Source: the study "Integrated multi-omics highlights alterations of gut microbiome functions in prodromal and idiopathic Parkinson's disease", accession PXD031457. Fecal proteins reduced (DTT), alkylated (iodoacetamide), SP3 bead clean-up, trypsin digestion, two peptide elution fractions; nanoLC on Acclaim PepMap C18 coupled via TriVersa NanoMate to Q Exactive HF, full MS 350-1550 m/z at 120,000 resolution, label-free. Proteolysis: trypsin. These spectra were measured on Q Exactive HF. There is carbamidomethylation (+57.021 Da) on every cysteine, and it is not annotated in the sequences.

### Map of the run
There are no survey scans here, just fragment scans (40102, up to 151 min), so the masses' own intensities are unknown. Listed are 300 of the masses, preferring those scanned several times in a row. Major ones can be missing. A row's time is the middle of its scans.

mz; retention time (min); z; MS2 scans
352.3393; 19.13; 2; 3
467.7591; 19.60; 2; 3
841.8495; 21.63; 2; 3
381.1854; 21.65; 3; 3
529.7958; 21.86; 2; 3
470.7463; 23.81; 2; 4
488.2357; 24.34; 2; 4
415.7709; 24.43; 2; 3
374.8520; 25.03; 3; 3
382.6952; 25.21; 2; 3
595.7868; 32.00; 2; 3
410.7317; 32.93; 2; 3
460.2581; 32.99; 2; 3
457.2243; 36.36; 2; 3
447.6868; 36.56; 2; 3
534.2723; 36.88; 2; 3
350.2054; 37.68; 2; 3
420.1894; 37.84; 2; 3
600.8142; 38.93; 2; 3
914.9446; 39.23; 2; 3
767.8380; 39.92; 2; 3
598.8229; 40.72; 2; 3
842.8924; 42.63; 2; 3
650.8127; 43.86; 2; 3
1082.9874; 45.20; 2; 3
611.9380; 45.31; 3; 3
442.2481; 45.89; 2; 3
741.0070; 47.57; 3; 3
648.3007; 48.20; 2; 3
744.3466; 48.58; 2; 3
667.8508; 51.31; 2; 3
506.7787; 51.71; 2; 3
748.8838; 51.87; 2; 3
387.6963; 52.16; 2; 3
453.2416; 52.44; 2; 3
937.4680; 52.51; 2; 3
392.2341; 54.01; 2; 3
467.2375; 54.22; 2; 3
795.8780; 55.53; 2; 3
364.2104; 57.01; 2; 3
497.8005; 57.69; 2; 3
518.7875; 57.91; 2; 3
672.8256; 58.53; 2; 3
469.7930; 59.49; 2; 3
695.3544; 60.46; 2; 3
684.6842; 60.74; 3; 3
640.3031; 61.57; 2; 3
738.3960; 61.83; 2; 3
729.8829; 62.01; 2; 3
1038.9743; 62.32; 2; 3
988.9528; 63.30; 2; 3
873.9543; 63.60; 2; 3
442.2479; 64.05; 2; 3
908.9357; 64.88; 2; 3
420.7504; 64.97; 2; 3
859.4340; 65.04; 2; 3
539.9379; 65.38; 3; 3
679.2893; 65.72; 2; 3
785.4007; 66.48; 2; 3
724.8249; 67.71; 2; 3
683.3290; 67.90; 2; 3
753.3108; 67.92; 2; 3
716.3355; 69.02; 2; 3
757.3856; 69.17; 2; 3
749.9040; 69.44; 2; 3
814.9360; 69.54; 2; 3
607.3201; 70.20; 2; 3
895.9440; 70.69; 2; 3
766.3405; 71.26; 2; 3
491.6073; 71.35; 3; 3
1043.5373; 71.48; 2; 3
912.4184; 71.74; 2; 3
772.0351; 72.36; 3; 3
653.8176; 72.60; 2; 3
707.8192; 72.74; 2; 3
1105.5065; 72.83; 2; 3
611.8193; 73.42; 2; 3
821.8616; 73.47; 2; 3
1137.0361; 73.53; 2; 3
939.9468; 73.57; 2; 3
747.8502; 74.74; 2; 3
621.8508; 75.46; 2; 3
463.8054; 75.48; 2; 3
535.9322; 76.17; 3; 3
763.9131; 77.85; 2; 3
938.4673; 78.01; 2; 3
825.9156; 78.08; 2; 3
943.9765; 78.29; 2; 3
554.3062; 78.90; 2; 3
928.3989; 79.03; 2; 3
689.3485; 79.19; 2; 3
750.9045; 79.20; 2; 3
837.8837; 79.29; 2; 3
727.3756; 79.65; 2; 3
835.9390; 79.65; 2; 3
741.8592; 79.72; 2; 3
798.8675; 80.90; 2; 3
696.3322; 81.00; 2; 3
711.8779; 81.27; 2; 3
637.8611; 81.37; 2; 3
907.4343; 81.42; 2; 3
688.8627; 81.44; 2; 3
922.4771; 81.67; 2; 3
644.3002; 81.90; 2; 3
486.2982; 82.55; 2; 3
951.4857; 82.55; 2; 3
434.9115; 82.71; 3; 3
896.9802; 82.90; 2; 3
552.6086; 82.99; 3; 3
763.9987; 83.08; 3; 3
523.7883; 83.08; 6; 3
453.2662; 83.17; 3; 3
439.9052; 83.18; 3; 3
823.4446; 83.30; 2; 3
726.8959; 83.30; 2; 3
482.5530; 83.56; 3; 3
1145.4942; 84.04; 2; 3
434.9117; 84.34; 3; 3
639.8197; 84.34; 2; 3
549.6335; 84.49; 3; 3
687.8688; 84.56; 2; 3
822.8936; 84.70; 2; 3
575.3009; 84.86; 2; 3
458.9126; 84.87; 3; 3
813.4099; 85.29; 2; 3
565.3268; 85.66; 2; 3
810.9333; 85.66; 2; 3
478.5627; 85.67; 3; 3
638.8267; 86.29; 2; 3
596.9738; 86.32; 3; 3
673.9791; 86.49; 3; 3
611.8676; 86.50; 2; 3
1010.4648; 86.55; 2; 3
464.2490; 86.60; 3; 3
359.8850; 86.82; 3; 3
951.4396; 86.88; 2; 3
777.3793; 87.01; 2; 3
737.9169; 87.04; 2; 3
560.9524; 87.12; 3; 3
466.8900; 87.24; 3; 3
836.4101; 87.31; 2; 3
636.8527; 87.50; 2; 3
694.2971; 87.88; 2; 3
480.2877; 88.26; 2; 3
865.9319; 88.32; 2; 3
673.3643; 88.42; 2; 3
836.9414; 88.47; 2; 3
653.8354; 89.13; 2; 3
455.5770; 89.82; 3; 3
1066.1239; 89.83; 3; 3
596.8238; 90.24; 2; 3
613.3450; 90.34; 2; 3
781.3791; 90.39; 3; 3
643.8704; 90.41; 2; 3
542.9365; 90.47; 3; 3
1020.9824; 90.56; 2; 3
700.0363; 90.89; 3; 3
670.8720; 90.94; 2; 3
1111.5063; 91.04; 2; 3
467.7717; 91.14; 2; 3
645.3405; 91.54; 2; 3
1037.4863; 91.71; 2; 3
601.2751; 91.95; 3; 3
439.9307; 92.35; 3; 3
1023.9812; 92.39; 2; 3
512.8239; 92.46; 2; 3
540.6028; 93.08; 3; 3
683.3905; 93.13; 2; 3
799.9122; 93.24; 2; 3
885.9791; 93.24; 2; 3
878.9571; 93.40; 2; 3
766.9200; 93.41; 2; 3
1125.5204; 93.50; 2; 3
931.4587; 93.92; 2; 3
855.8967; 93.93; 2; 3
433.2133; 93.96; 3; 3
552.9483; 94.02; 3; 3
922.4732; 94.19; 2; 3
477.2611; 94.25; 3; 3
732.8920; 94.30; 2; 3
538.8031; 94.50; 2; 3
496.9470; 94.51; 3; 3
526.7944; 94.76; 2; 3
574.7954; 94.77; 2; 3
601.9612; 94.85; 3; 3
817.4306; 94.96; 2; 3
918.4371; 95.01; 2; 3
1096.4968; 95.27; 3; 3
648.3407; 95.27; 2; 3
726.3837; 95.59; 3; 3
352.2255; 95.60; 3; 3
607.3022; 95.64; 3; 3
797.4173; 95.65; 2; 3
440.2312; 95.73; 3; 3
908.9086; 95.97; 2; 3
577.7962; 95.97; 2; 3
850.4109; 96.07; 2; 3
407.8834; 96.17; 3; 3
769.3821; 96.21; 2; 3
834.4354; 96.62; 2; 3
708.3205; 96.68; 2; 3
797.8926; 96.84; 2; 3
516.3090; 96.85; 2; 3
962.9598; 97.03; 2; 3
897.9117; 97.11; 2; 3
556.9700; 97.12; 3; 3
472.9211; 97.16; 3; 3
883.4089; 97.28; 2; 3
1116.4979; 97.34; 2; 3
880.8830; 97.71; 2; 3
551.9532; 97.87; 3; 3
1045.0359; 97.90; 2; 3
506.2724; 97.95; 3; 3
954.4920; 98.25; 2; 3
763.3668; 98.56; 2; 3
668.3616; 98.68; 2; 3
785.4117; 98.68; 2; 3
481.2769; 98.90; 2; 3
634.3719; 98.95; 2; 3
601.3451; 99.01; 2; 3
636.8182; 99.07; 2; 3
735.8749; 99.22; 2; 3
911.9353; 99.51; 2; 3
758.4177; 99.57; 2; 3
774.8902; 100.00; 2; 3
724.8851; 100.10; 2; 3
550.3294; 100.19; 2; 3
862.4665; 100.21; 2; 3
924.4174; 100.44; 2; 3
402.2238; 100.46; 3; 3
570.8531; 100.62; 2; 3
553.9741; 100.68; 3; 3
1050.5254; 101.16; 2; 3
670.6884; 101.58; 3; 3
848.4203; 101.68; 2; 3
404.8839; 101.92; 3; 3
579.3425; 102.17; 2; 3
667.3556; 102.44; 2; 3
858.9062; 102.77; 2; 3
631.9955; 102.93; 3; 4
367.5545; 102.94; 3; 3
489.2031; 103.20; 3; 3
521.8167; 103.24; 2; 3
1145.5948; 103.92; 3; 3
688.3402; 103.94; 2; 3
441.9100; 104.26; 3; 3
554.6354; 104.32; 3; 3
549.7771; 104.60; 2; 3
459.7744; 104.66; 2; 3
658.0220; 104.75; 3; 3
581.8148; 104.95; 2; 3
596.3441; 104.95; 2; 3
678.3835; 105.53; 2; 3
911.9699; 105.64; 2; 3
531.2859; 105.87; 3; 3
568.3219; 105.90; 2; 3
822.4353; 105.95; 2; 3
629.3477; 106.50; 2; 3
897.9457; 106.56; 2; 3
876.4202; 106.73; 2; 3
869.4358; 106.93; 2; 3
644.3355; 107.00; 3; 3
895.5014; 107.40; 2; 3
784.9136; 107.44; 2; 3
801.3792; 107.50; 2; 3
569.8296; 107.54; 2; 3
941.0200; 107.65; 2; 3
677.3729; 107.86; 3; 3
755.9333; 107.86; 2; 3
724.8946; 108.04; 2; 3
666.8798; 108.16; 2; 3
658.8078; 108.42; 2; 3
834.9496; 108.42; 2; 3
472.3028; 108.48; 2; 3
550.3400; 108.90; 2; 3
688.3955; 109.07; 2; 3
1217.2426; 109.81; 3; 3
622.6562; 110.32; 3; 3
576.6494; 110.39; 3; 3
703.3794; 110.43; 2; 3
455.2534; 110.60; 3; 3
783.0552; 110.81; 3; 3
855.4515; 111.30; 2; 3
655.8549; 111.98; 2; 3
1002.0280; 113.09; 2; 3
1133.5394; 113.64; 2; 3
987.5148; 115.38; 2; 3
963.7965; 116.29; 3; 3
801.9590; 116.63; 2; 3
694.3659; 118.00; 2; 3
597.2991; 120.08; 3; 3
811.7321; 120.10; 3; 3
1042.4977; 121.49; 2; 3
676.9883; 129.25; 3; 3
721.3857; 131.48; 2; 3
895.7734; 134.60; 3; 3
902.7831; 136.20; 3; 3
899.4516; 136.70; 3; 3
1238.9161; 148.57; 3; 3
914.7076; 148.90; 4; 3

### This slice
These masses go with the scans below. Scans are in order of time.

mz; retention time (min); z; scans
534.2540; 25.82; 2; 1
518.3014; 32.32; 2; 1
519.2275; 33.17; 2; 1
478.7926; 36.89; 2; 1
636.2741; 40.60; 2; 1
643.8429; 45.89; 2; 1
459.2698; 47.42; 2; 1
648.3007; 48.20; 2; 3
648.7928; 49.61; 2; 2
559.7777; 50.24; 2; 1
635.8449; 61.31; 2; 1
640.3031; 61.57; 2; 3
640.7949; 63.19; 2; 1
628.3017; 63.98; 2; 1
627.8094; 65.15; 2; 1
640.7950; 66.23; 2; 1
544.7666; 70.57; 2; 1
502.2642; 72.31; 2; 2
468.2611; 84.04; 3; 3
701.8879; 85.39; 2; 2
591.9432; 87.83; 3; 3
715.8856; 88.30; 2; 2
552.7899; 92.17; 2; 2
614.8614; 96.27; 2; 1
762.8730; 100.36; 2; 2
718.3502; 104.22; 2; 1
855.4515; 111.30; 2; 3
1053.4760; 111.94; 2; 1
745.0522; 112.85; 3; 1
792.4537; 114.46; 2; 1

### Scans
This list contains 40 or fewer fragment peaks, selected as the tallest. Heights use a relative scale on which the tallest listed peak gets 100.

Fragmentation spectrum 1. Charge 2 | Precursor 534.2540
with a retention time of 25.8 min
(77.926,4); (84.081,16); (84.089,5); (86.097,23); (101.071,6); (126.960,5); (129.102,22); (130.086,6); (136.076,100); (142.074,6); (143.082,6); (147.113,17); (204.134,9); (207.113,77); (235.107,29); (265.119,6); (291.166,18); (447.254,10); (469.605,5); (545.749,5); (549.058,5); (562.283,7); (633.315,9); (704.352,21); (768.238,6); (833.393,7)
Ion assignments:
- 147.113: y1+
- 204.134: y2+
- 291.166: y3+
- 447.254: y5+
- 562.283: y6+
- 633.315: y7+
- 704.352: y8+
- 833.393: y9+
- 235.107: b2+
- 129.102: y1-H2O+
- 130.086: y1-NH3+
- 207.113: a2+
- 143.082: int. AA
- 84.081: imm(K-NH3)
- 136.076: imm(Y)
ID: AYEAADGVSGK (confidence 0.99)

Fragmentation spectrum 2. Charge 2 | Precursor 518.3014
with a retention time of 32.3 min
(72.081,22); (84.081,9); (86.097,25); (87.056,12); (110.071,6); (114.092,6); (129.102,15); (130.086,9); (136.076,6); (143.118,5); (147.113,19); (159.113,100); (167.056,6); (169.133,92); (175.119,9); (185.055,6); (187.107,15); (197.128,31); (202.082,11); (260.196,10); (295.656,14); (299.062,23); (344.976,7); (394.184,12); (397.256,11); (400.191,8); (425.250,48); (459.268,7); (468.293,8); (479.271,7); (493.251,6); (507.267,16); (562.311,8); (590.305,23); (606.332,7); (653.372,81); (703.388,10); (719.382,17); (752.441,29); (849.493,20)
Ion assignments:
- 147.113: y1+
- 260.196: y2+
- 397.256: y3+
- 468.293: y4+
- 653.372: y6+
- 752.441: y7+
- 849.493: y8+
- 425.250: y8++
- 187.107: b2+
- 129.102: y1-H2O+
- 130.086: y1-NH3+
- 159.113: a2+
- 169.133: int. VP-CO
- 197.128: int. VP
- 394.184: int. GQAH
- 590.305: int. PVGQAH
- 72.081: imm(V)
- 84.081: imm(K-NH3)
- 86.097: imm(L/I)
- 110.071: imm(H)
ID: SVPVGQAHIK (confidence 0.99)

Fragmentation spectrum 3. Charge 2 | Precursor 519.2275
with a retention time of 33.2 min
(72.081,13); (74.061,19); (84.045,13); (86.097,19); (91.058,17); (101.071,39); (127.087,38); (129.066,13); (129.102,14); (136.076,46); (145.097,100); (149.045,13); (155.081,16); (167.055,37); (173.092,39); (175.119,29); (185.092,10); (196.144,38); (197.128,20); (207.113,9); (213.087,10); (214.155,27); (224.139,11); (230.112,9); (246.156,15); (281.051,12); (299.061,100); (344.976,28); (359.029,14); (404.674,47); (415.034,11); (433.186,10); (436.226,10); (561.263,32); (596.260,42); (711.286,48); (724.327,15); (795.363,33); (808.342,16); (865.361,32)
Ion assignments:
- 175.119: y1+
- 436.226: y3+
- 596.260: y4+
- 711.286: y5+
- 808.342: y6+
- 404.674: y6++
- 865.361: y7+
- 433.186: y7++
- 173.092: b2+
- 230.112: b3+
- 155.081: b2-H2O+
- 74.061: a1+
- 145.097: a2+
ID: TAGPDCNFR (confidence 0.99)

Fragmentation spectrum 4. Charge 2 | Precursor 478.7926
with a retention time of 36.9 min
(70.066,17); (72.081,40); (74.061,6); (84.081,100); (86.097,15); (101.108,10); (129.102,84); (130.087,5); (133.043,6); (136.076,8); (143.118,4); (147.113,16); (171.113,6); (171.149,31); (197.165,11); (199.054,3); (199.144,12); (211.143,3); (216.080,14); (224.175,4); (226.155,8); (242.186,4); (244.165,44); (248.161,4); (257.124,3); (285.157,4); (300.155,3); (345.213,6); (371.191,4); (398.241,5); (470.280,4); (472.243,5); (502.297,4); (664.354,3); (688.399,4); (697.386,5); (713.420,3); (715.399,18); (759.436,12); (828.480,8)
Ion assignments:
- 147.113: y1+
- 244.165: y2+
- 345.213: y3+
- 715.399: y7+
- 828.480: y8+
- 242.186: b2+
- 713.420: b7+
- 129.102: y1-H2O+
- 130.087: y1-NH3+
- 226.155: y2-H2O+
- 398.241: y4-H2O+
- 697.386: y7-H2O+
- 224.175: b2-H2O+
- 101.108: a1+
- 470.280: p-NH3++
- 300.155: int. GLE
- 371.191: int. GLEA
- 70.066: imm(P)
- 74.061: imm(T)
- 84.081: imm(K-NH3)
- 86.097: imm(L/I)
ID: KLGLEATPK (confidence 0.99)

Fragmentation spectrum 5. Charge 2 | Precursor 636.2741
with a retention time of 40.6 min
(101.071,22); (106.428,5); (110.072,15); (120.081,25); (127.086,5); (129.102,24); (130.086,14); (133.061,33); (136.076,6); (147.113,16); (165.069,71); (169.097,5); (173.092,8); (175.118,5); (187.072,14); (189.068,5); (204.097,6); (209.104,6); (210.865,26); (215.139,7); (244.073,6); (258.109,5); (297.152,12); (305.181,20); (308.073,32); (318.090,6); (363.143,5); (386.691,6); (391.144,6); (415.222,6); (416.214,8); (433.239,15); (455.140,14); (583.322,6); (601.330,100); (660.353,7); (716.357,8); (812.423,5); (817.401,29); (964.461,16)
Ion assignments:
- 147.113: y1+
- 305.181: y3+
- 433.239: y4+
- 601.330: y6+
- 716.357: y7+
- 817.401: y8+
- 308.073: b2+
- 455.140: b3+
- 129.102: y1-H2O+
- 130.086: y1-NH3+
- 416.214: y4-NH3+
- 583.322: y6-H2O+
- 244.073: b2-CH4SO+
- 391.144: b3-CH4SO+
- 169.097: int. PA
- 297.152: int. PAQ
- 101.071: imm(Q)
- 120.081: imm(F)
ID: M[Oxidation]CFTDPAQGTK (confidence 0.99)

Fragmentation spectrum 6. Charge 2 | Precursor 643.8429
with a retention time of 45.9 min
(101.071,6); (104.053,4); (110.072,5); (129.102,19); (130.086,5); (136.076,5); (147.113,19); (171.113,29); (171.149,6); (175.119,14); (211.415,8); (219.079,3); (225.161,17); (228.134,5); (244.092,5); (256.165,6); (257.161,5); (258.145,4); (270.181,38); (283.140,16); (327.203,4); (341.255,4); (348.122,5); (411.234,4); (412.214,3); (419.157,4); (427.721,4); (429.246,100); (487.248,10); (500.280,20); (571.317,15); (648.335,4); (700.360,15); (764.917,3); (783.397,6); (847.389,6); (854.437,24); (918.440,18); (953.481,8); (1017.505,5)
Ion assignments:
- 147.113: y1+
- 429.246: y4+
- 500.280: y5+
- 571.317: y6+
- 700.360: y7+
- 847.389: y8+
- 918.440: y9+
- 1017.505: y10+
- 171.113: b2+
- 270.181: b3+
- 129.102: y1-H2O+
- 130.086: y1-NH3+
- 257.161: y2-H2O+
- 258.145: y2-NH3+
- 411.234: y4-H2O+
- 412.214: y4-NH3+
- 783.397: y8-CH4SO+
- 854.437: y9-CH4SO+
- 219.079: int. AM[Oxidation]
- 256.165: int. GVV
- 283.140: int. PGQ
- 327.203: int. GVVA
- 348.122: int. AM[Oxidation]E
- 419.157: int. AM[Oxidation]EA
- 101.071: imm(Q)
- 104.053: imm(M)
ID: IGVVAM[Oxidation]EAAPGQK (confidence 0.99)

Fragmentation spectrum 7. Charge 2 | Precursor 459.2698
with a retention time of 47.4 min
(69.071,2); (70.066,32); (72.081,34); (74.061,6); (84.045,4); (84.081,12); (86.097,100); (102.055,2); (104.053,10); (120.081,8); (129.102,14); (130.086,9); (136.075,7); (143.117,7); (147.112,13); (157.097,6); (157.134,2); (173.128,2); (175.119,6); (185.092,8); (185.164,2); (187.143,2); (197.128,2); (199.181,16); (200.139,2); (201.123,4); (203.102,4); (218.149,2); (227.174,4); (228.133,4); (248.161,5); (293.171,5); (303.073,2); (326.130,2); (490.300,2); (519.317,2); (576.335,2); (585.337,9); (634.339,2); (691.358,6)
Ion assignments: no ion series assigned
ID: unidentified

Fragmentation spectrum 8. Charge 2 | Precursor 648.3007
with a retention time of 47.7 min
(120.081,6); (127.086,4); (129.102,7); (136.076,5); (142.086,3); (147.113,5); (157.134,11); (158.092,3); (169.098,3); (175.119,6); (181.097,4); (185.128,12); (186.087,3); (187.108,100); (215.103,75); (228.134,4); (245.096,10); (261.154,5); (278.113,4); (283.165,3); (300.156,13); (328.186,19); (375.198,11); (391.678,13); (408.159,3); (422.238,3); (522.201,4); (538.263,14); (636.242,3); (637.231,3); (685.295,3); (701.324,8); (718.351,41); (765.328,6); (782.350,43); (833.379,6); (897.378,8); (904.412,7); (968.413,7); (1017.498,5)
Ion assignments:
- 147.113: y1+
- 261.154: y2+
- 375.198: y3+
- 538.263: y4+
- 685.295: y5+
- 782.350: y6+
- 391.678: y6++
- 897.378: y7+
- 968.413: y8+
- 215.103: b2+
- 328.186: b3+
- 129.102: y1-H2O+
- 718.351: y6-CH4SO+
- 765.328: y6-NH3+
- 833.379: y7-CH4SO+
- 904.412: y8-CH4SO+
- 1017.498: y9-CH4SO+
- 187.108: a2+
- 157.134: int. LA-CO
- 185.128: int. LA
- 245.096: int. PM[Oxidation]
- 278.113: int. YN
- 300.156: int. LAD
- 408.159: int. PM[Oxidation]Y
- 522.201: int. PM[Oxidation]YN
- 636.242: int. PM[Oxidation]YNN
- 136.076: imm(Y)
ID: DVLADPM[Oxidation]YNNK (confidence 0.99)

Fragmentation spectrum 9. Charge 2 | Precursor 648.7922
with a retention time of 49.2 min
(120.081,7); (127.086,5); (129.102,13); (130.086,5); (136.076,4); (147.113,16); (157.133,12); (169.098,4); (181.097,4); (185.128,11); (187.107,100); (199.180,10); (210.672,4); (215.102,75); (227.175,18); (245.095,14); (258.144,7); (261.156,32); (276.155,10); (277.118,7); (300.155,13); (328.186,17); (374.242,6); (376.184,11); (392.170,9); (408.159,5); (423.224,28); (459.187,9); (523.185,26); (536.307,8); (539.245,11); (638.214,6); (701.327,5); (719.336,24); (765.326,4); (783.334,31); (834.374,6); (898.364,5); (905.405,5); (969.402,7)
Compared with scan 8, this peptide measures about 0.98 Da heavier. The peaks in common include scan 8's b2+, b3+, y1+ and y2+. Moved by the same mass, divided by the ion's charge: that scan's y3+ to 376.184, y4+ to 539.245, y6+ to 783.334, y6++ to 392.170, y7+ to 898.364.
Ion assignments:
- 147.113: y1+
- 261.156: y2+
- 376.184: y3+
- 539.245: y4+
- 783.334: y6+
- 392.170: y6++
- 898.364: y7+
- 969.402: y8+
- 215.102: b2+
- 328.186: b3+
- 129.102: y1-H2O+
- 130.086: y1-NH3+
- 719.336: y6-CH4SO+
- 905.405: y8-CH4SO+
- 187.107: a2+
- 157.133: int. LA-CO
- 185.128: int. LA
- 245.095: int. PM[Oxidation]
- 300.155: int. LAD
- 408.159: int. PM[Oxidation]Y
- 523.185: int. DPM[Oxidation]Y
- 136.076: imm(Y)
ID: DVLADPM[Oxidation]YN[Deamidated]NK (confidence 0.70); else DVLADP[Oxidation]MYN[Deamidated]NK (confidence 0.25)
These differ only in where the modification sits.

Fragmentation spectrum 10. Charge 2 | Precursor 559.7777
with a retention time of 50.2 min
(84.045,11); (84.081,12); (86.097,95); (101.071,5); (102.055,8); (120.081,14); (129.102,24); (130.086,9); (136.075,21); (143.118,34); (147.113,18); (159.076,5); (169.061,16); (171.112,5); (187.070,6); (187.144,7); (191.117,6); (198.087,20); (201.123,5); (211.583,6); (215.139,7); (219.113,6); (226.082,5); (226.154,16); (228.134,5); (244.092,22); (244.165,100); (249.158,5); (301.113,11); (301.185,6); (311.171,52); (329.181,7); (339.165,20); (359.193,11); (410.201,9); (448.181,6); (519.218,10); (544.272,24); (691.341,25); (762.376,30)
Ion assignments:
- 147.113: y1+
- 244.165: y2+
- 359.193: y3+
- 544.272: y5+
- 691.341: y6+
- 762.376: y7+
- 187.070: b2+
- 244.092: b3+
- 129.102: y1-H2O+
- 130.086: y1-NH3+
- 226.154: y2-H2O+
- 169.061: b2-H2O+
- 226.082: b3-H2O+
- 339.165: b4-H2O+
- 410.201: b5-H2O+
- 102.055: a1+
- 159.076: a2+
- 143.118: int. GI-CO
- 171.112: int. GI
- 191.117: int. AF-CO
- 219.113: int. AF
- 228.134: int. GGI
- 301.113: int. GQD
- 448.181: int. FGQD
- 84.045: imm(E-H2O)
- 84.081: imm(K-NH3)
- 86.097: imm(L/I)
- 101.071: imm(Q)
- 120.081: imm(F)
ID: EGGIAFGQDPK (confidence 0.99)

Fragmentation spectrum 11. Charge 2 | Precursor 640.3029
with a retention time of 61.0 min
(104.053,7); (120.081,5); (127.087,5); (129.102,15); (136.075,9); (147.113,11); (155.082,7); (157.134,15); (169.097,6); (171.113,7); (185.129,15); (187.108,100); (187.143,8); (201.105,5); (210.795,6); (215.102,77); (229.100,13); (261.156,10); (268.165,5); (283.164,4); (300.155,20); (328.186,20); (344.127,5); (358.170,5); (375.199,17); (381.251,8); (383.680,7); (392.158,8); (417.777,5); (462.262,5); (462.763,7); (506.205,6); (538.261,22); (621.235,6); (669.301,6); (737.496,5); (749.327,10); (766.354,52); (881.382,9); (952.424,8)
Against scan 8, this peptide measures about 16.00 Da lighter. The peaks in common include that scan's b2+, b3+, y1+, y2+, y3+ and y4+. Shifted by that mass, divided by the ion's charge: that scan's y5+ to 669.301, y6+ to 766.354, y6++ to 383.680, y7+ to 881.382, y8+ to 952.424.
Ion assignments:
- 147.113: y1+
- 261.156: y2+
- 375.199: y3+
- 538.261: y4+
- 669.301: y5+
- 766.354: y6+
- 383.680: y6++
- 881.382: y7+
- 952.424: y8+
- 215.102: b2+
- 328.186: b3+
- 129.102: y1-H2O+
- 358.170: y3-NH3+
- 749.327: y6-NH3+
- 187.108: a2+
- 157.134: int. LA-CO
- 185.129: int. LA
- 201.105: int. PM-CO
- 229.100: int. PM
- 300.155: int. LAD
- 344.127: int. DPM
- 392.158: int. YNN
- 506.205: int. PMYN
- 104.053: imm(M)
- 136.075: imm(Y)
ID: DVLADPMYNNK (confidence 0.99)

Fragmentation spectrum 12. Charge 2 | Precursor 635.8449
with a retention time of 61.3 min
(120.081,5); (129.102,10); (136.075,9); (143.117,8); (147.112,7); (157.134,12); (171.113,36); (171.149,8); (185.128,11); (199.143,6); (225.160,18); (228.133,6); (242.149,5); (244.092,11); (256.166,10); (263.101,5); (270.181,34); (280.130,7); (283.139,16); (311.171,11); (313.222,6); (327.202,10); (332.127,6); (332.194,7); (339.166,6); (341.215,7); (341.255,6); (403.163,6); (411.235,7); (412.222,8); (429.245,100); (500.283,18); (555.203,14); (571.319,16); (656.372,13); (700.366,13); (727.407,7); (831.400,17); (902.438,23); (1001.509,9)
Relative to scan 6, the neutral mass is about 16.00 Da lighter. The peaks in common include scan 6's b2+, b3+, y1+, y4+ and y5+. Moved by the same mass: scan 6's y8+ to 831.400, y9+ to 902.438, y10+ to 1001.509.
Ion assignments:
- 147.112: y1+
- 332.194: y3+
- 429.245: y4+
- 500.283: y5+
- 831.400: y8+
- 902.438: y9+
- 1001.509: y10+
- 171.113: b2+
- 270.181: b3+
- 571.319: b6+
- 700.366: b7+
- 129.102: y1-H2O+
- 411.235: y4-H2O+
- 412.222: y4-NH3+
- 143.117: a2+
- 171.149: int. VV-CO
- 199.143: int. VV
- 256.166: int. GVV
- 283.139: int. PGQ
- 327.202: int. GVVA
- 332.127: int. AME
- 403.163: int. AMEA
ID: IGVVAMEAAPGQK (confidence 0.99)

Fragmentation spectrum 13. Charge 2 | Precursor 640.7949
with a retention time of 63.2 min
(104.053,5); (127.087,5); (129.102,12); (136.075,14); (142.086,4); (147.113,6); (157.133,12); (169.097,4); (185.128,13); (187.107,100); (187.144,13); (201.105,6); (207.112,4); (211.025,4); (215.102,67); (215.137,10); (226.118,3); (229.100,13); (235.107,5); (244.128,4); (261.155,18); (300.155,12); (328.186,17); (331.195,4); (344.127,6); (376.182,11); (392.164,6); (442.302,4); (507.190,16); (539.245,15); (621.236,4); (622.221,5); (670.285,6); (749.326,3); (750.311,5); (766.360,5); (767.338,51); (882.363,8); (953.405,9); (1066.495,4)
Against scan 11, this peptide measures about 0.98 Da heavier. The peaks in common include scan 11's b2+, b3+, y1+ and y2+. Shifted by that mass: that scan's y3+ to 376.182, y4+ to 539.245, y5+ to 670.285, y6+ to 767.338, y7+ to 882.363.
Ion assignments:
- 147.113: y1+
- 261.155: y2+
- 376.182: y3+
- 539.245: y4+
- 670.285: y5+
- 767.338: y6+
- 882.363: y7+
- 953.405: y8+
- 1066.495: y9+
- 215.102: b2+
- 328.186: b3+
- 129.102: y1-H2O+
- 244.128: y2-NH3+
- 750.311: y6-NH3+
- 187.107: a2+
- 157.133: int. LA-CO
- 185.128: int. LA
- 201.105: int. PM-CO
- 229.100: int. PM
- 300.155: int. LAD
- 344.127: int. DPM
- 392.164: int. PMY
- 507.190: int. DPMY
- 621.236: int. PMYN[Deamidated]N
- 104.053: imm(M)
- 136.075: imm(Y)
ID: DVLADPMYN[Deamidated]NK (confidence 0.98)

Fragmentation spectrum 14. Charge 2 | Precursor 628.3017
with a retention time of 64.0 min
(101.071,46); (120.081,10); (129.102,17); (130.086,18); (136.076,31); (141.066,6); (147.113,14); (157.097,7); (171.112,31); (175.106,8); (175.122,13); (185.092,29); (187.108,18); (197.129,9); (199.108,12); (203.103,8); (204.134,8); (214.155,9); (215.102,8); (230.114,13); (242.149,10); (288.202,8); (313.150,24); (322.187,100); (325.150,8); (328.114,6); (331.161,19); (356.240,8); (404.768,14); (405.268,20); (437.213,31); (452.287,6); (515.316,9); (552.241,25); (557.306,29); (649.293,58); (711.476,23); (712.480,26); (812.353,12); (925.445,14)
Ion assignments:
- 322.187: y2+
- 437.213: y3+
- 552.241: y4+
- 649.293: y5+
- 325.150: y5++
- 812.353: y6+
- 925.445: y7+
- 203.103: b2+
- 331.161: b3+
- 185.092: b2-H2O+
- 313.150: b3-H2O+
- 175.106: a2+
- 214.155: int. QL-CO
- 230.114: int. TQ
- 242.149: int. QL
- 328.114: int. PN[Deamidated]D
- 101.071: imm(Q)
- 120.081: imm(F)
- 136.076: imm(Y)
ID: TTQLYPN[Deamidated]DFR (confidence 0.99)

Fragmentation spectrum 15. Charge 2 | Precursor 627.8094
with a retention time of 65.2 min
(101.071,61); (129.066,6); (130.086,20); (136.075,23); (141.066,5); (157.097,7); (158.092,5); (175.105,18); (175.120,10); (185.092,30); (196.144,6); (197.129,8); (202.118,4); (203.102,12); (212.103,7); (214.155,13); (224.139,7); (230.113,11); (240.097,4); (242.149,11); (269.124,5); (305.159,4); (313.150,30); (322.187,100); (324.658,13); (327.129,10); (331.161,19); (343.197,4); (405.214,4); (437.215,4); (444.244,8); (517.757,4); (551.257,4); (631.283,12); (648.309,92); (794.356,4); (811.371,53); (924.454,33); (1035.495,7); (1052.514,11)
Relative to scan 14, this peptide measures about 0.98 Da lighter. Recurring here: scan 14's b2+, b3+, y2+ and y3+. Shifted by that mass, divided by the ion's charge: that scan's y4+ to 551.257, y5+ to 648.309, y5++ to 324.658, y6+ to 811.371, y7+ to 924.454.
Ion assignments:
- 175.120: y1+
- 322.187: y2+
- 437.215: y3+
- 551.257: y4+
- 648.309: y5+
- 324.658: y5++
- 811.371: y6+
- 924.454: y7+
- 1052.514: y8+
- 203.102: b2+
- 331.161: b3+
- 444.244: b4+
- 158.092: y1-NH3+
- 305.159: y2-NH3+
- 631.283: y5-NH3+
- 1035.495: y8-NH3+
- 517.757: y8-H2O++
- 185.092: b2-H2O+
- 313.150: b3-H2O+
- 175.105: a2+
- 202.118: int. TQ-CO
- 212.103: int. PN
- 214.155: int. QL-CO
- 230.113: int. TQ
- 242.149: int. QL
- 327.129: int. PND
- 343.197: int. TQL
- 405.214: int. QLY
- 101.071: imm(Q)
- 136.075: imm(Y)
ID: TTQLYPNDFR (confidence 0.99)

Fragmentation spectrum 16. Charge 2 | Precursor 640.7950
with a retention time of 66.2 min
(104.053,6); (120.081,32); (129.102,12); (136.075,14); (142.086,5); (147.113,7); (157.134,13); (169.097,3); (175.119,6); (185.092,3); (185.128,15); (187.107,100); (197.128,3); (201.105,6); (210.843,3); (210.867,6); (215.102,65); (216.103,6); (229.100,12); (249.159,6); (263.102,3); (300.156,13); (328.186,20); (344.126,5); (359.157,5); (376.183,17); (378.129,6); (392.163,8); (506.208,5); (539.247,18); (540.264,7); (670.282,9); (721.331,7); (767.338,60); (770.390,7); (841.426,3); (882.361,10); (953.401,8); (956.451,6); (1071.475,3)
Same precursor as scan 13, but 3 min later. A modification may sit on another residue here, which would move the fragments between the two sites. Recurring here: scan 13's b3+, y1+, y3+, y4+, y5+, y6+, y7+ and y8+.
Ion assignments:
- 147.113: y1+
- 376.183: y3+
- 539.247: y4+
- 670.282: y5+
- 767.338: y6+
- 882.361: y7+
- 953.401: y8+
- 215.102: b2+
- 328.186: b3+
- 129.102: y1-H2O+
- 359.157: y3-NH3+
- 187.107: a2+
- 157.134: int. LA-CO
- 185.128: int. LA
- 201.105: int. PM-CO
- 229.100: int. PM
- 300.156: int. LAD
- 344.126: int. DPM
- 392.163: int. PMY
- 506.208: int. PMYN
- 104.053: imm(M)
- 136.075: imm(Y)
ID: DVLADPMYNN[Deamidated]K (confidence 0.85); else DVLADPMYN[Deamidated]NK (confidence 0.15)
These differ only in where the modification sits.

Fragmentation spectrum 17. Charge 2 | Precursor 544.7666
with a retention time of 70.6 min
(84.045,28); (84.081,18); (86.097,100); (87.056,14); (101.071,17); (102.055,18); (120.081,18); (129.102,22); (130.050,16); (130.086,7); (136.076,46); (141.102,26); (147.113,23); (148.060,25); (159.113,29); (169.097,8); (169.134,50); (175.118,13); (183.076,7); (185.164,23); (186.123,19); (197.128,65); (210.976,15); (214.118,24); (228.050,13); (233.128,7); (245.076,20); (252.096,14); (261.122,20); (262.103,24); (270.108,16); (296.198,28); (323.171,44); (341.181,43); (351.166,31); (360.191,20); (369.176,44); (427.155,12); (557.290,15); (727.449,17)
Ion assignments:
- 148.060: y1+
- 262.103: y2+
- 557.290: y5+
- 183.076: b2+
- 270.108: b3+
- 369.176: b4+
- 130.050: y1-H2O+
- 245.076: y2-NH3+
- 252.096: b3-H2O+
- 351.166: b4-H2O+
- 84.045: a1+
- 341.181: a4+
- 296.198: int. PVV
- 360.191: int. VYP
- 87.056: imm(N)
- 101.071: imm(Q)
- 102.055: imm(E)
- 136.076: imm(Y)
ID: [Gln->pyro-Glu]-QASVYPVVNE (confidence 0.99)

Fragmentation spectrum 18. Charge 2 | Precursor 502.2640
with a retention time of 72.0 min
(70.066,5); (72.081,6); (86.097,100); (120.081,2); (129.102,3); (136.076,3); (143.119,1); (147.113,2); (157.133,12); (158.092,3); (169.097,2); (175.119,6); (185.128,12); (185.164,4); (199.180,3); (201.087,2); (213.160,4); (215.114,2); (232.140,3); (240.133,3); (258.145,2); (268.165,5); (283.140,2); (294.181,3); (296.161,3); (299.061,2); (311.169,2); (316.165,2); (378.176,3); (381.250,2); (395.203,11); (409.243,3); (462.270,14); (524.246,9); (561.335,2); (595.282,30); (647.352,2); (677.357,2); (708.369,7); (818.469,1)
Ion assignments:
- 175.119: y1+
- 232.140: y2+
- 395.203: y3+
- 524.246: y4+
- 595.282: y5+
- 708.369: y6+
- 296.161: b3+
- 409.243: b4+
- 158.092: y1-NH3+
- 215.114: y2-NH3+
- 378.176: y3-NH3+
- 462.270: b5-H2O+
- 268.165: a3+
- 381.250: a4+
- 157.133: int. AI-CO
- 185.128: int. AI
- 201.087: int. AE
- 86.097: imm(L/I)
- 136.076: imm(Y)
ID: [Gln->pyro-Glu]-QAIIAEYGR (confidence 0.99)

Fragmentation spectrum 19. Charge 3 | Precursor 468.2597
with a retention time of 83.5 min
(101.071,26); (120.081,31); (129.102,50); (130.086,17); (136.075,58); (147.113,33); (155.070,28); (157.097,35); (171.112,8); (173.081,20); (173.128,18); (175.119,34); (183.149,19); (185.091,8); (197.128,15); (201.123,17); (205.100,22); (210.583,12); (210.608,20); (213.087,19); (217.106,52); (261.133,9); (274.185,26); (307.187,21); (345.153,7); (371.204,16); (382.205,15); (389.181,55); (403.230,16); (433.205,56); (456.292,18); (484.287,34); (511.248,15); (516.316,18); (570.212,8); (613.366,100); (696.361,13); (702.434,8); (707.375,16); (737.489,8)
Ion assignments:
- 175.119: y1+
- 274.185: y2+
- 403.230: y3+
- 516.316: y4+
- 613.366: y5+
- 307.187: y5++
- 171.112: b2+
- 382.205: b5-H2O+
- 101.071: imm(Q)
- 136.075: imm(Y)
ID: IGGATYQVPIEVR (confidence 0.99)

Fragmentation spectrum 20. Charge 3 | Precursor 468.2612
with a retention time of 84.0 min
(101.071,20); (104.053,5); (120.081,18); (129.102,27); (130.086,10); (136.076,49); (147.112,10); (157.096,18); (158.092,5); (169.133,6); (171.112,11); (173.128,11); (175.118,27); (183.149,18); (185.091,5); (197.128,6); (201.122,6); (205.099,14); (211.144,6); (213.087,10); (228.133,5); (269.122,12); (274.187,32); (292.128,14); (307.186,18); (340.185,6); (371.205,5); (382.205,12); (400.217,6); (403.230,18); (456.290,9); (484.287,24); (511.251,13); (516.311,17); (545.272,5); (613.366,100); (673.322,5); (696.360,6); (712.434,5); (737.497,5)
Same precursor as scan 19. The peaks in common include scan 19's b2+, y1+, y2+, y3+, y4+, y5+ and y5++.
Ion assignments:
- 175.118: y1+
- 274.187: y2+
- 403.230: y3+
- 516.311: y4+
- 613.366: y5+
- 307.186: y5++
- 712.434: y6+
- 171.112: b2+
- 228.133: b3+
- 400.217: b5+
- 158.092: y1-NH3+
- 382.205: b5-H2O+
- 545.272: b6-H2O+
- 673.322: b7-H2O+
- 169.133: int. VP-CO
- 183.149: int. PI-CO
- 197.128: int. VP
- 211.144: int. PI
- 292.128: int. YQ
- 340.185: int. PIE
- 101.071: imm(Q)
- 136.076: imm(Y)
ID: IGGATYQVPIEVR (confidence 0.99)

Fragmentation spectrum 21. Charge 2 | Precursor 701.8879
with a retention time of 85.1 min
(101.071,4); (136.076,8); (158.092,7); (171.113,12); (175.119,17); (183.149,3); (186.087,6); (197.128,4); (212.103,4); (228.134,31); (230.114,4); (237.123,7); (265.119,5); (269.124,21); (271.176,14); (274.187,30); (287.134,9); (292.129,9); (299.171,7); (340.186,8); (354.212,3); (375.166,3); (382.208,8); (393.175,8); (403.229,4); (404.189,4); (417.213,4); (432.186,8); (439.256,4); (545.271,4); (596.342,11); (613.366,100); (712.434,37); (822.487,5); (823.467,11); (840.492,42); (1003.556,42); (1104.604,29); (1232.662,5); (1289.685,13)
Same neutral mass as scan 20, at another charge. Shared peaks include scan 20's b2+, b3+, y1+, y2+, y3+, y5+ and y6+.
Ion assignments:
- 175.119: y1+
- 274.187: y2+
- 403.229: y3+
- 613.366: y5+
- 712.434: y6+
- 840.492: y7+
- 1003.556: y8+
- 1104.604: y9+
- 1232.662: y11+
- 1289.685: y12+
- 171.113: b2+
- 228.134: b3+
- 299.171: b4+
- 158.092: y1-NH3+
- 596.342: y5-NH3+
- 822.487: y7-H2O+
- 823.467: y7-NH3+
- 382.208: b5-H2O+
- 545.271: b6-H2O+
- 271.176: a4+
- 186.087: int. GGA
- 197.128: int. VP
- 212.103: int. GAT-H2O
- 230.114: int. GAT
- 237.123: int. TY-CO
- 265.119: int. TY
- 287.134: int. GGAT
- 292.129: int. YQ
- 340.186: int. PIE
- 375.166: int. TYQ-H2O
- 393.175: int. TYQ
- 439.256: int. VPIE
- 101.071: imm(Q)
- 136.076: imm(Y)
ID: IGGATYQVPIEVR (confidence 0.99)

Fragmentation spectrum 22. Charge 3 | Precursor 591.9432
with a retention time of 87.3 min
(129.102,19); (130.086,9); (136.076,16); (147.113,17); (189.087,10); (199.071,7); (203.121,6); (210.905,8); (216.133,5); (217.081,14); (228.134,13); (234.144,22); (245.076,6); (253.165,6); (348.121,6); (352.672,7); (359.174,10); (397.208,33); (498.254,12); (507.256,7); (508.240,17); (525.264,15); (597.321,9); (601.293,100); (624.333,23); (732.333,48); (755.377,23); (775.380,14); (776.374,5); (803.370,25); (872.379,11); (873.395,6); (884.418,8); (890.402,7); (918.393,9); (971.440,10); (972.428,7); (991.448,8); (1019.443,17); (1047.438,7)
Ion assignments: no ion series assigned
ID: unidentified

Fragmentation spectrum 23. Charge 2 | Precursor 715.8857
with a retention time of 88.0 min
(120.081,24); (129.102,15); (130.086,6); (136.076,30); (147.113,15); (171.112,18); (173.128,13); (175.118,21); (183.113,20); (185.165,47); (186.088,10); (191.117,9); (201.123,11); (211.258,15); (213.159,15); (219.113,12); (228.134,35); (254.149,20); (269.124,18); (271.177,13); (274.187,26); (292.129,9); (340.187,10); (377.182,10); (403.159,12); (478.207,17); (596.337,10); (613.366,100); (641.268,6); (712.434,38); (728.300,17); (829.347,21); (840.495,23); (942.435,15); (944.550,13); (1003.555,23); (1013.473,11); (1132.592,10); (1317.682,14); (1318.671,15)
Against scan 20, this peptide measures about 28.00 Da heavier. Recurring here: that scan's b2+, b3+, y1+, y2+, y5+ and y6+.
Ion assignments:
- 175.118: y1+
- 274.187: y2+
- 613.366: y5+
- 712.434: y6+
- 840.495: y7+
- 1003.555: y8+
- 1132.592: y9+
- 1317.682: y12+
- 171.112: b2+
- 228.134: b3+
- 596.337: y5-NH3+
- 186.088: int. GGA
- 292.129: int. YQ
- 340.187: int. PIE
- 136.076: imm(Y)
ID: IGGAT[Formyl]YQVPIEVR (confidence 0.90)

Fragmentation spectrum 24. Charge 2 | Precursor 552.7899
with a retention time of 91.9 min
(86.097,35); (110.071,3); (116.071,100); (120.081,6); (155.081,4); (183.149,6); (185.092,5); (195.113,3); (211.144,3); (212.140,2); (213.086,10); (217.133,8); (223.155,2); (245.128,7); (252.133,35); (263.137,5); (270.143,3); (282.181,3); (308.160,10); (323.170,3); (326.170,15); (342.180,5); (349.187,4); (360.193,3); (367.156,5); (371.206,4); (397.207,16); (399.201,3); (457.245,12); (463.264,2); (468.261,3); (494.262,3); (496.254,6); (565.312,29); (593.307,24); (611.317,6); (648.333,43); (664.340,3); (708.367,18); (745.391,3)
Ion assignments:
- 116.071: y1+
- 263.137: y2+
- 360.193: y3+
- 457.245: y4+
- 611.317: y6+
- 708.367: y7+
- 213.086: b2+
- 326.170: b3+
- 397.207: b4+
- 494.262: b5+
- 648.333: b7+
- 745.391: b8+
- 245.128: y2-H2O+
- 342.180: y3-H2O+
- 308.160: b3-H2O+
- 185.092: a2+
- 155.081: int. PG
- 183.149: int. PI-CO
- 195.113: int. PP
- 211.144: int. PI
- 252.133: int. PPG
- 282.181: int. PIA
- 323.170: int. APPG
- 349.187: int. PPGP
- 399.201: int. GPPF
- 496.254: int. PGPPF
- 593.307: int. PPGPPF
- 86.097: imm(L/I)
- 120.081: imm(F)
ID: DPIAPPGPPFP (confidence 0.99)

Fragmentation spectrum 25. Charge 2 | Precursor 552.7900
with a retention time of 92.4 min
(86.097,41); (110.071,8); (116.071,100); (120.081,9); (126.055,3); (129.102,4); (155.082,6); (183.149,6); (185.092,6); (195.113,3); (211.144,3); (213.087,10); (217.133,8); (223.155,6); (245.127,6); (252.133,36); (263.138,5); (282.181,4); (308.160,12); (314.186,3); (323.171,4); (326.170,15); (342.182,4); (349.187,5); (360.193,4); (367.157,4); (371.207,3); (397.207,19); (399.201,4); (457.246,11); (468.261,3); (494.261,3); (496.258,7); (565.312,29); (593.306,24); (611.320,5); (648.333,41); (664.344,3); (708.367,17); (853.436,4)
The same precursor as scan 24. Shared peaks include that scan's b5+, b7+, y1+, y2+, y3+, y4+, y6+ and y7+.
Ion assignments:
- 116.071: y1+
- 263.138: y2+
- 360.193: y3+
- 457.246: y4+
- 611.320: y6+
- 708.367: y7+
- 213.087: b2+
- 326.170: b3+
- 397.207: b4+
- 494.261: b5+
- 648.333: b7+
- 245.127: y2-H2O+
- 342.182: y3-H2O+
- 308.160: b3-H2O+
- 185.092: a2+
- 155.082: int. PG
- 183.149: int. PI-CO
- 195.113: int. PP
- 211.144: int. PI
- 252.133: int. PPG
- 282.181: int. PIA
- 323.171: int. APPG
- 349.187: int. PPGP
- 399.201: int. GPPF
- 496.258: int. PGPPF
- 593.306: int. PPGPPF
- 86.097: imm(L/I)
- 120.081: imm(F)
ID: DPIAPPGPPFP (confidence 0.99)

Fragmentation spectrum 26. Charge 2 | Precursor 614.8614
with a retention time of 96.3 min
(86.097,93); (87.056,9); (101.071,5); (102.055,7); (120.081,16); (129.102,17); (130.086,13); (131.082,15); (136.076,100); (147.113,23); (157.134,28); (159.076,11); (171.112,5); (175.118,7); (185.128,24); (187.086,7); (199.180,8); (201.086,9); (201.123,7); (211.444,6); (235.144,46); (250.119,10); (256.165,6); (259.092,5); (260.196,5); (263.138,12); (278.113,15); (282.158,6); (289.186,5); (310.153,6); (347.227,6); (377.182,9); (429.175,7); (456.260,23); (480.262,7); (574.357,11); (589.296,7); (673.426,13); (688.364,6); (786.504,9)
Ion assignments:
- 147.113: y1+
- 347.227: y3+
- 574.357: y5+
- 673.426: y6+
- 786.504: y7+
- 185.128: b2+
- 129.102: y1-H2O+
- 130.086: y1-NH3+
- 157.134: a2+
- 86.097: imm(L/I)
- 87.056: imm(N)
- 102.055: imm(E)
ID: IAEELVNLTVK (confidence 0.99)

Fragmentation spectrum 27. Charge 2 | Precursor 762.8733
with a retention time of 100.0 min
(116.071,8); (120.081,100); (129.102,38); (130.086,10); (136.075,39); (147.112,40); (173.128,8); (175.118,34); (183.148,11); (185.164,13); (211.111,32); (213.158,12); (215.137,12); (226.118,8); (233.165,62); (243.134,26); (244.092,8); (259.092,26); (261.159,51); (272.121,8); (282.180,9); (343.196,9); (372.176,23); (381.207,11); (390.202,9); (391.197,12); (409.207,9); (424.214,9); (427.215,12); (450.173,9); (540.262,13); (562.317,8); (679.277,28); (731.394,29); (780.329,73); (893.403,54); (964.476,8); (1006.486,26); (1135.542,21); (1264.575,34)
Ion assignments:
- 175.118: y1+
- 450.173: y3+
- 679.277: y5+
- 780.329: y6+
- 893.403: y7+
- 1006.486: y8+
- 1135.542: y9+
- 1264.575: y10+
- 261.159: b2+
- 390.202: b3+
- 233.165: a2+
- 215.137: int. LT
- 243.134: int. LE
- 259.092: int. EE
- 372.176: int. LEE
- 120.081: imm(F)
ID: FLEELLTTQCDR (confidence 0.98)

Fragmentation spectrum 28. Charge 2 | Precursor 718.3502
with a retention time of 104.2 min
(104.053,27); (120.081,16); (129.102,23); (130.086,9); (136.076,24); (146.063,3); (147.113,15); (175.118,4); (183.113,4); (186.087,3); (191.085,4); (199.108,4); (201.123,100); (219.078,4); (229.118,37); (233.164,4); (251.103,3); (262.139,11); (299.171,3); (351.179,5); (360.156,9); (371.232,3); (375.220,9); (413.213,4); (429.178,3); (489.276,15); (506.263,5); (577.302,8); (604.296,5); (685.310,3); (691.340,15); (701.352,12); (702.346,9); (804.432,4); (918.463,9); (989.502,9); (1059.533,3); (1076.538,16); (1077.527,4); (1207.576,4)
Ion assignments:
- 147.113: y1+
- 262.139: y2+
- 375.220: y3+
- 506.263: y4+
- 577.302: y5+
- 691.340: y6+
- 804.432: y7+
- 918.463: y8+
- 989.502: y9+
- 1076.538: y10+
- 1207.576: y11+
- 604.296: y11++
- 229.118: b2+
- 360.156: b3+
- 129.102: y1-H2O+
- 130.086: y1-NH3+
- 1059.533: y10-NH3+
- 429.178: b4-H2O+
- 201.123: a2+
- 186.087: int. AN
- 191.085: int. MS-CO
- 219.078: int. MS
- 299.171: int. ANI
- 413.213: int. ANIN
- 104.053: imm(M)
ID: DIMSANINAMLDK (confidence 0.99)

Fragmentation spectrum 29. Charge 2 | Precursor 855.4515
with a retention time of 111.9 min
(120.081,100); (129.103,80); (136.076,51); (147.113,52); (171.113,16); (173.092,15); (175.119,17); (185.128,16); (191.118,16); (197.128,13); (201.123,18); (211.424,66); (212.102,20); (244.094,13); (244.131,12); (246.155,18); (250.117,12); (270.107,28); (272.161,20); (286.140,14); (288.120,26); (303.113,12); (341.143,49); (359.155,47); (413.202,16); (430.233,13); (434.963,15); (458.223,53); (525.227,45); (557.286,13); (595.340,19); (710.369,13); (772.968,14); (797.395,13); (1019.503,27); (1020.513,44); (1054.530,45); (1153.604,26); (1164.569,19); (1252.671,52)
Ion assignments:
- 147.113: y1+
- 595.340: y5+
- 710.369: y6+
- 797.395: y7+
- 1054.530: y10+
- 1153.604: y11+
- 1252.671: y12+
- 288.120: b3+
- 359.155: b4+
- 458.223: b5+
- 557.286: b6+
- 129.103: y1-H2O+
- 201.123: y2-NH3+
- 270.107: b3-H2O+
- 341.143: b4-H2O+
- 171.113: int. AV
- 173.092: int. TA
- 272.161: int. TAV
- 136.076: imm(Y)
ID: ADTAVVVGTVSDYLTAK (confidence 0.99)

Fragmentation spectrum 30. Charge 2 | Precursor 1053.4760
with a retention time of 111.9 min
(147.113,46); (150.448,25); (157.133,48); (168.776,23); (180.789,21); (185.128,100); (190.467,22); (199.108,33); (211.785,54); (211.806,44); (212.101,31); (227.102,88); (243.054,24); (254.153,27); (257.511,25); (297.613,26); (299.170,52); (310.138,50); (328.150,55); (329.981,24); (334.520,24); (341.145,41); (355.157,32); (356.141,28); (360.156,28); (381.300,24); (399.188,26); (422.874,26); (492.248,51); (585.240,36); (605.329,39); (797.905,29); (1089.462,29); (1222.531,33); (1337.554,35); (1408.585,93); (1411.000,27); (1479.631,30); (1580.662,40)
Ion assignments:
- 147.113: y1+
- 492.248: y4+
- 605.329: y5+
- 1222.531: y9+
- 1337.554: y10+
- 1408.585: y11+
- 1479.631: y12+
- 1580.662: y13+
- 185.128: b2+
- 299.170: b3+
- 157.133: a2+
- 310.138: int. PET-H2O
- 328.150: int. PET
- 341.145: int. NPE
- 360.156: int. MID
- 399.188: int. PETA
ID: LANPETAADYCYMIDMVK as its M+1 isotope (confidence 0.99)

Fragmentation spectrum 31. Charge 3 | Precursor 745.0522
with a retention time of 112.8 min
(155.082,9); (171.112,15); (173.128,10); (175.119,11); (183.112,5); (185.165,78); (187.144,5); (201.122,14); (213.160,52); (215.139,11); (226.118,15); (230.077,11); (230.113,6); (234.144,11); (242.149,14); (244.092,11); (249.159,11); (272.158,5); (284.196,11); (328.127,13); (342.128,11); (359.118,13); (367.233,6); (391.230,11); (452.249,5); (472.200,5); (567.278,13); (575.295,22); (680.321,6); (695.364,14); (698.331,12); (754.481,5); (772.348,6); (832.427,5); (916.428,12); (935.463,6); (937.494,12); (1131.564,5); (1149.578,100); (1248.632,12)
Ion assignments:
- 234.144: y2+
- 452.249: y4+
- 567.278: y5+
- 695.364: y6+
- 937.494: y8+
- 1149.578: y10+
- 575.295: y10++
- 1248.632: y11+
- 213.160: b2+
- 284.196: b3+
- 1131.564: y10-H2O+
- 367.233: b4-H2O+
- 185.165: a2+
- 171.112: int. VA
- 230.077: int. DN
- 230.113: int. TAG
- 242.149: int. AGL
- 244.092: int. NE
- 272.158: int. VAT
- 342.128: int. PDE
- 359.118: int. DNE
- 472.200: int. LDNE
- 698.331: int. PDELKD
ID: LVATAGLDNEVPDELKDAFSK as its M+1 isotope (confidence 0.90)

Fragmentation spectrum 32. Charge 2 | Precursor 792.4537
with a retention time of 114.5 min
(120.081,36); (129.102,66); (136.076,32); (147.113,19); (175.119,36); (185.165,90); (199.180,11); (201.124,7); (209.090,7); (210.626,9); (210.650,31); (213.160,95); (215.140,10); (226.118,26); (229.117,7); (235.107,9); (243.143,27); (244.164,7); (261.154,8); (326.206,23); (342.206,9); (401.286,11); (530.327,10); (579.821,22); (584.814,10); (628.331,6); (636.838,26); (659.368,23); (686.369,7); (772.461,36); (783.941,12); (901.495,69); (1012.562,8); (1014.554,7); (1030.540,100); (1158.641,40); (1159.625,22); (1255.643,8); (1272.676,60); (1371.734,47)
Ion assignments:
- 175.119: y1+
- 401.286: y3+
- 530.327: y4+
- 659.368: y5+
- 772.461: y6+
- 901.495: y7+
- 1030.540: y8+
- 1158.641: y9+
- 579.821: y9++
- 1272.676: y10+
- 636.838: y10++
- 1371.734: y11+
- 686.369: y11++
- 213.160: b2+
- 342.206: b6++
- 1255.643: y10-NH3+
- 628.331: y10-NH3++
- 185.165: a2+
- 783.941: p-NH3++
- 243.143: int. NK
ID: IVVNKEEIEELLR (confidence 0.99)

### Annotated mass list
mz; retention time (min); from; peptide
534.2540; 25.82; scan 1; AYEAADGVSGK
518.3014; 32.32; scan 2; SVPVGQAHIK
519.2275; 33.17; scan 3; TAGPDCNFR
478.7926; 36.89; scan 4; KLGLEATPK
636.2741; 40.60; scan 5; M[Oxidation]CFTDPAQGTK
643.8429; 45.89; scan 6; IGVVAM[Oxidation]EAAPGQK
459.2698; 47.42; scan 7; unknown
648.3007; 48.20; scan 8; DVLADPM[Oxidation]YNNK
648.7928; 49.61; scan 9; DVLADPM[Oxidation]YN[Deamidated]NK (site uncertain)
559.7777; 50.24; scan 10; EGGIAFGQDPK
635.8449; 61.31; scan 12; IGVVAMEAAPGQK
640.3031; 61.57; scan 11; DVLADPMYNNK
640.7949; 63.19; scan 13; DVLADPMYN[Deamidated]NK
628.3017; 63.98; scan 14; TTQLYPN[Deamidated]DFR
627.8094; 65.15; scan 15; TTQLYPNDFR
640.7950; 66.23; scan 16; DVLADPMYNN[Deamidated]K (site uncertain)
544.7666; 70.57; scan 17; [Gln->pyro-Glu]-QASVYPVVNE
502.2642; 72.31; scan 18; [Gln->pyro-Glu]-QAIIAEYGR
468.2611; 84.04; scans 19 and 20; IGGATYQVPIEVR
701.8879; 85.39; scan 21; IGGATYQVPIEVR
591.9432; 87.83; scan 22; unknown
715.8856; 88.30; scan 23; IGGAT[Formyl]YQVPIEVR
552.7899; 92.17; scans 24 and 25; DPIAPPGPPFP
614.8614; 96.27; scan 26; IAEELVNLTVK
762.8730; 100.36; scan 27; FLEELLTTQCDR
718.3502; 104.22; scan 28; DIMSANINAMLDK
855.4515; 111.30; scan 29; ADTAVVVGTVSDYLTAK
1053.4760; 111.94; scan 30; LANPETAADYCYMIDMVK as its M+1 isotope
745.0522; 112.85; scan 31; LVATAGLDNEVPDELKDAFSK as its M+1 isotope
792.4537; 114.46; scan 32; IVVNKEEIEELLR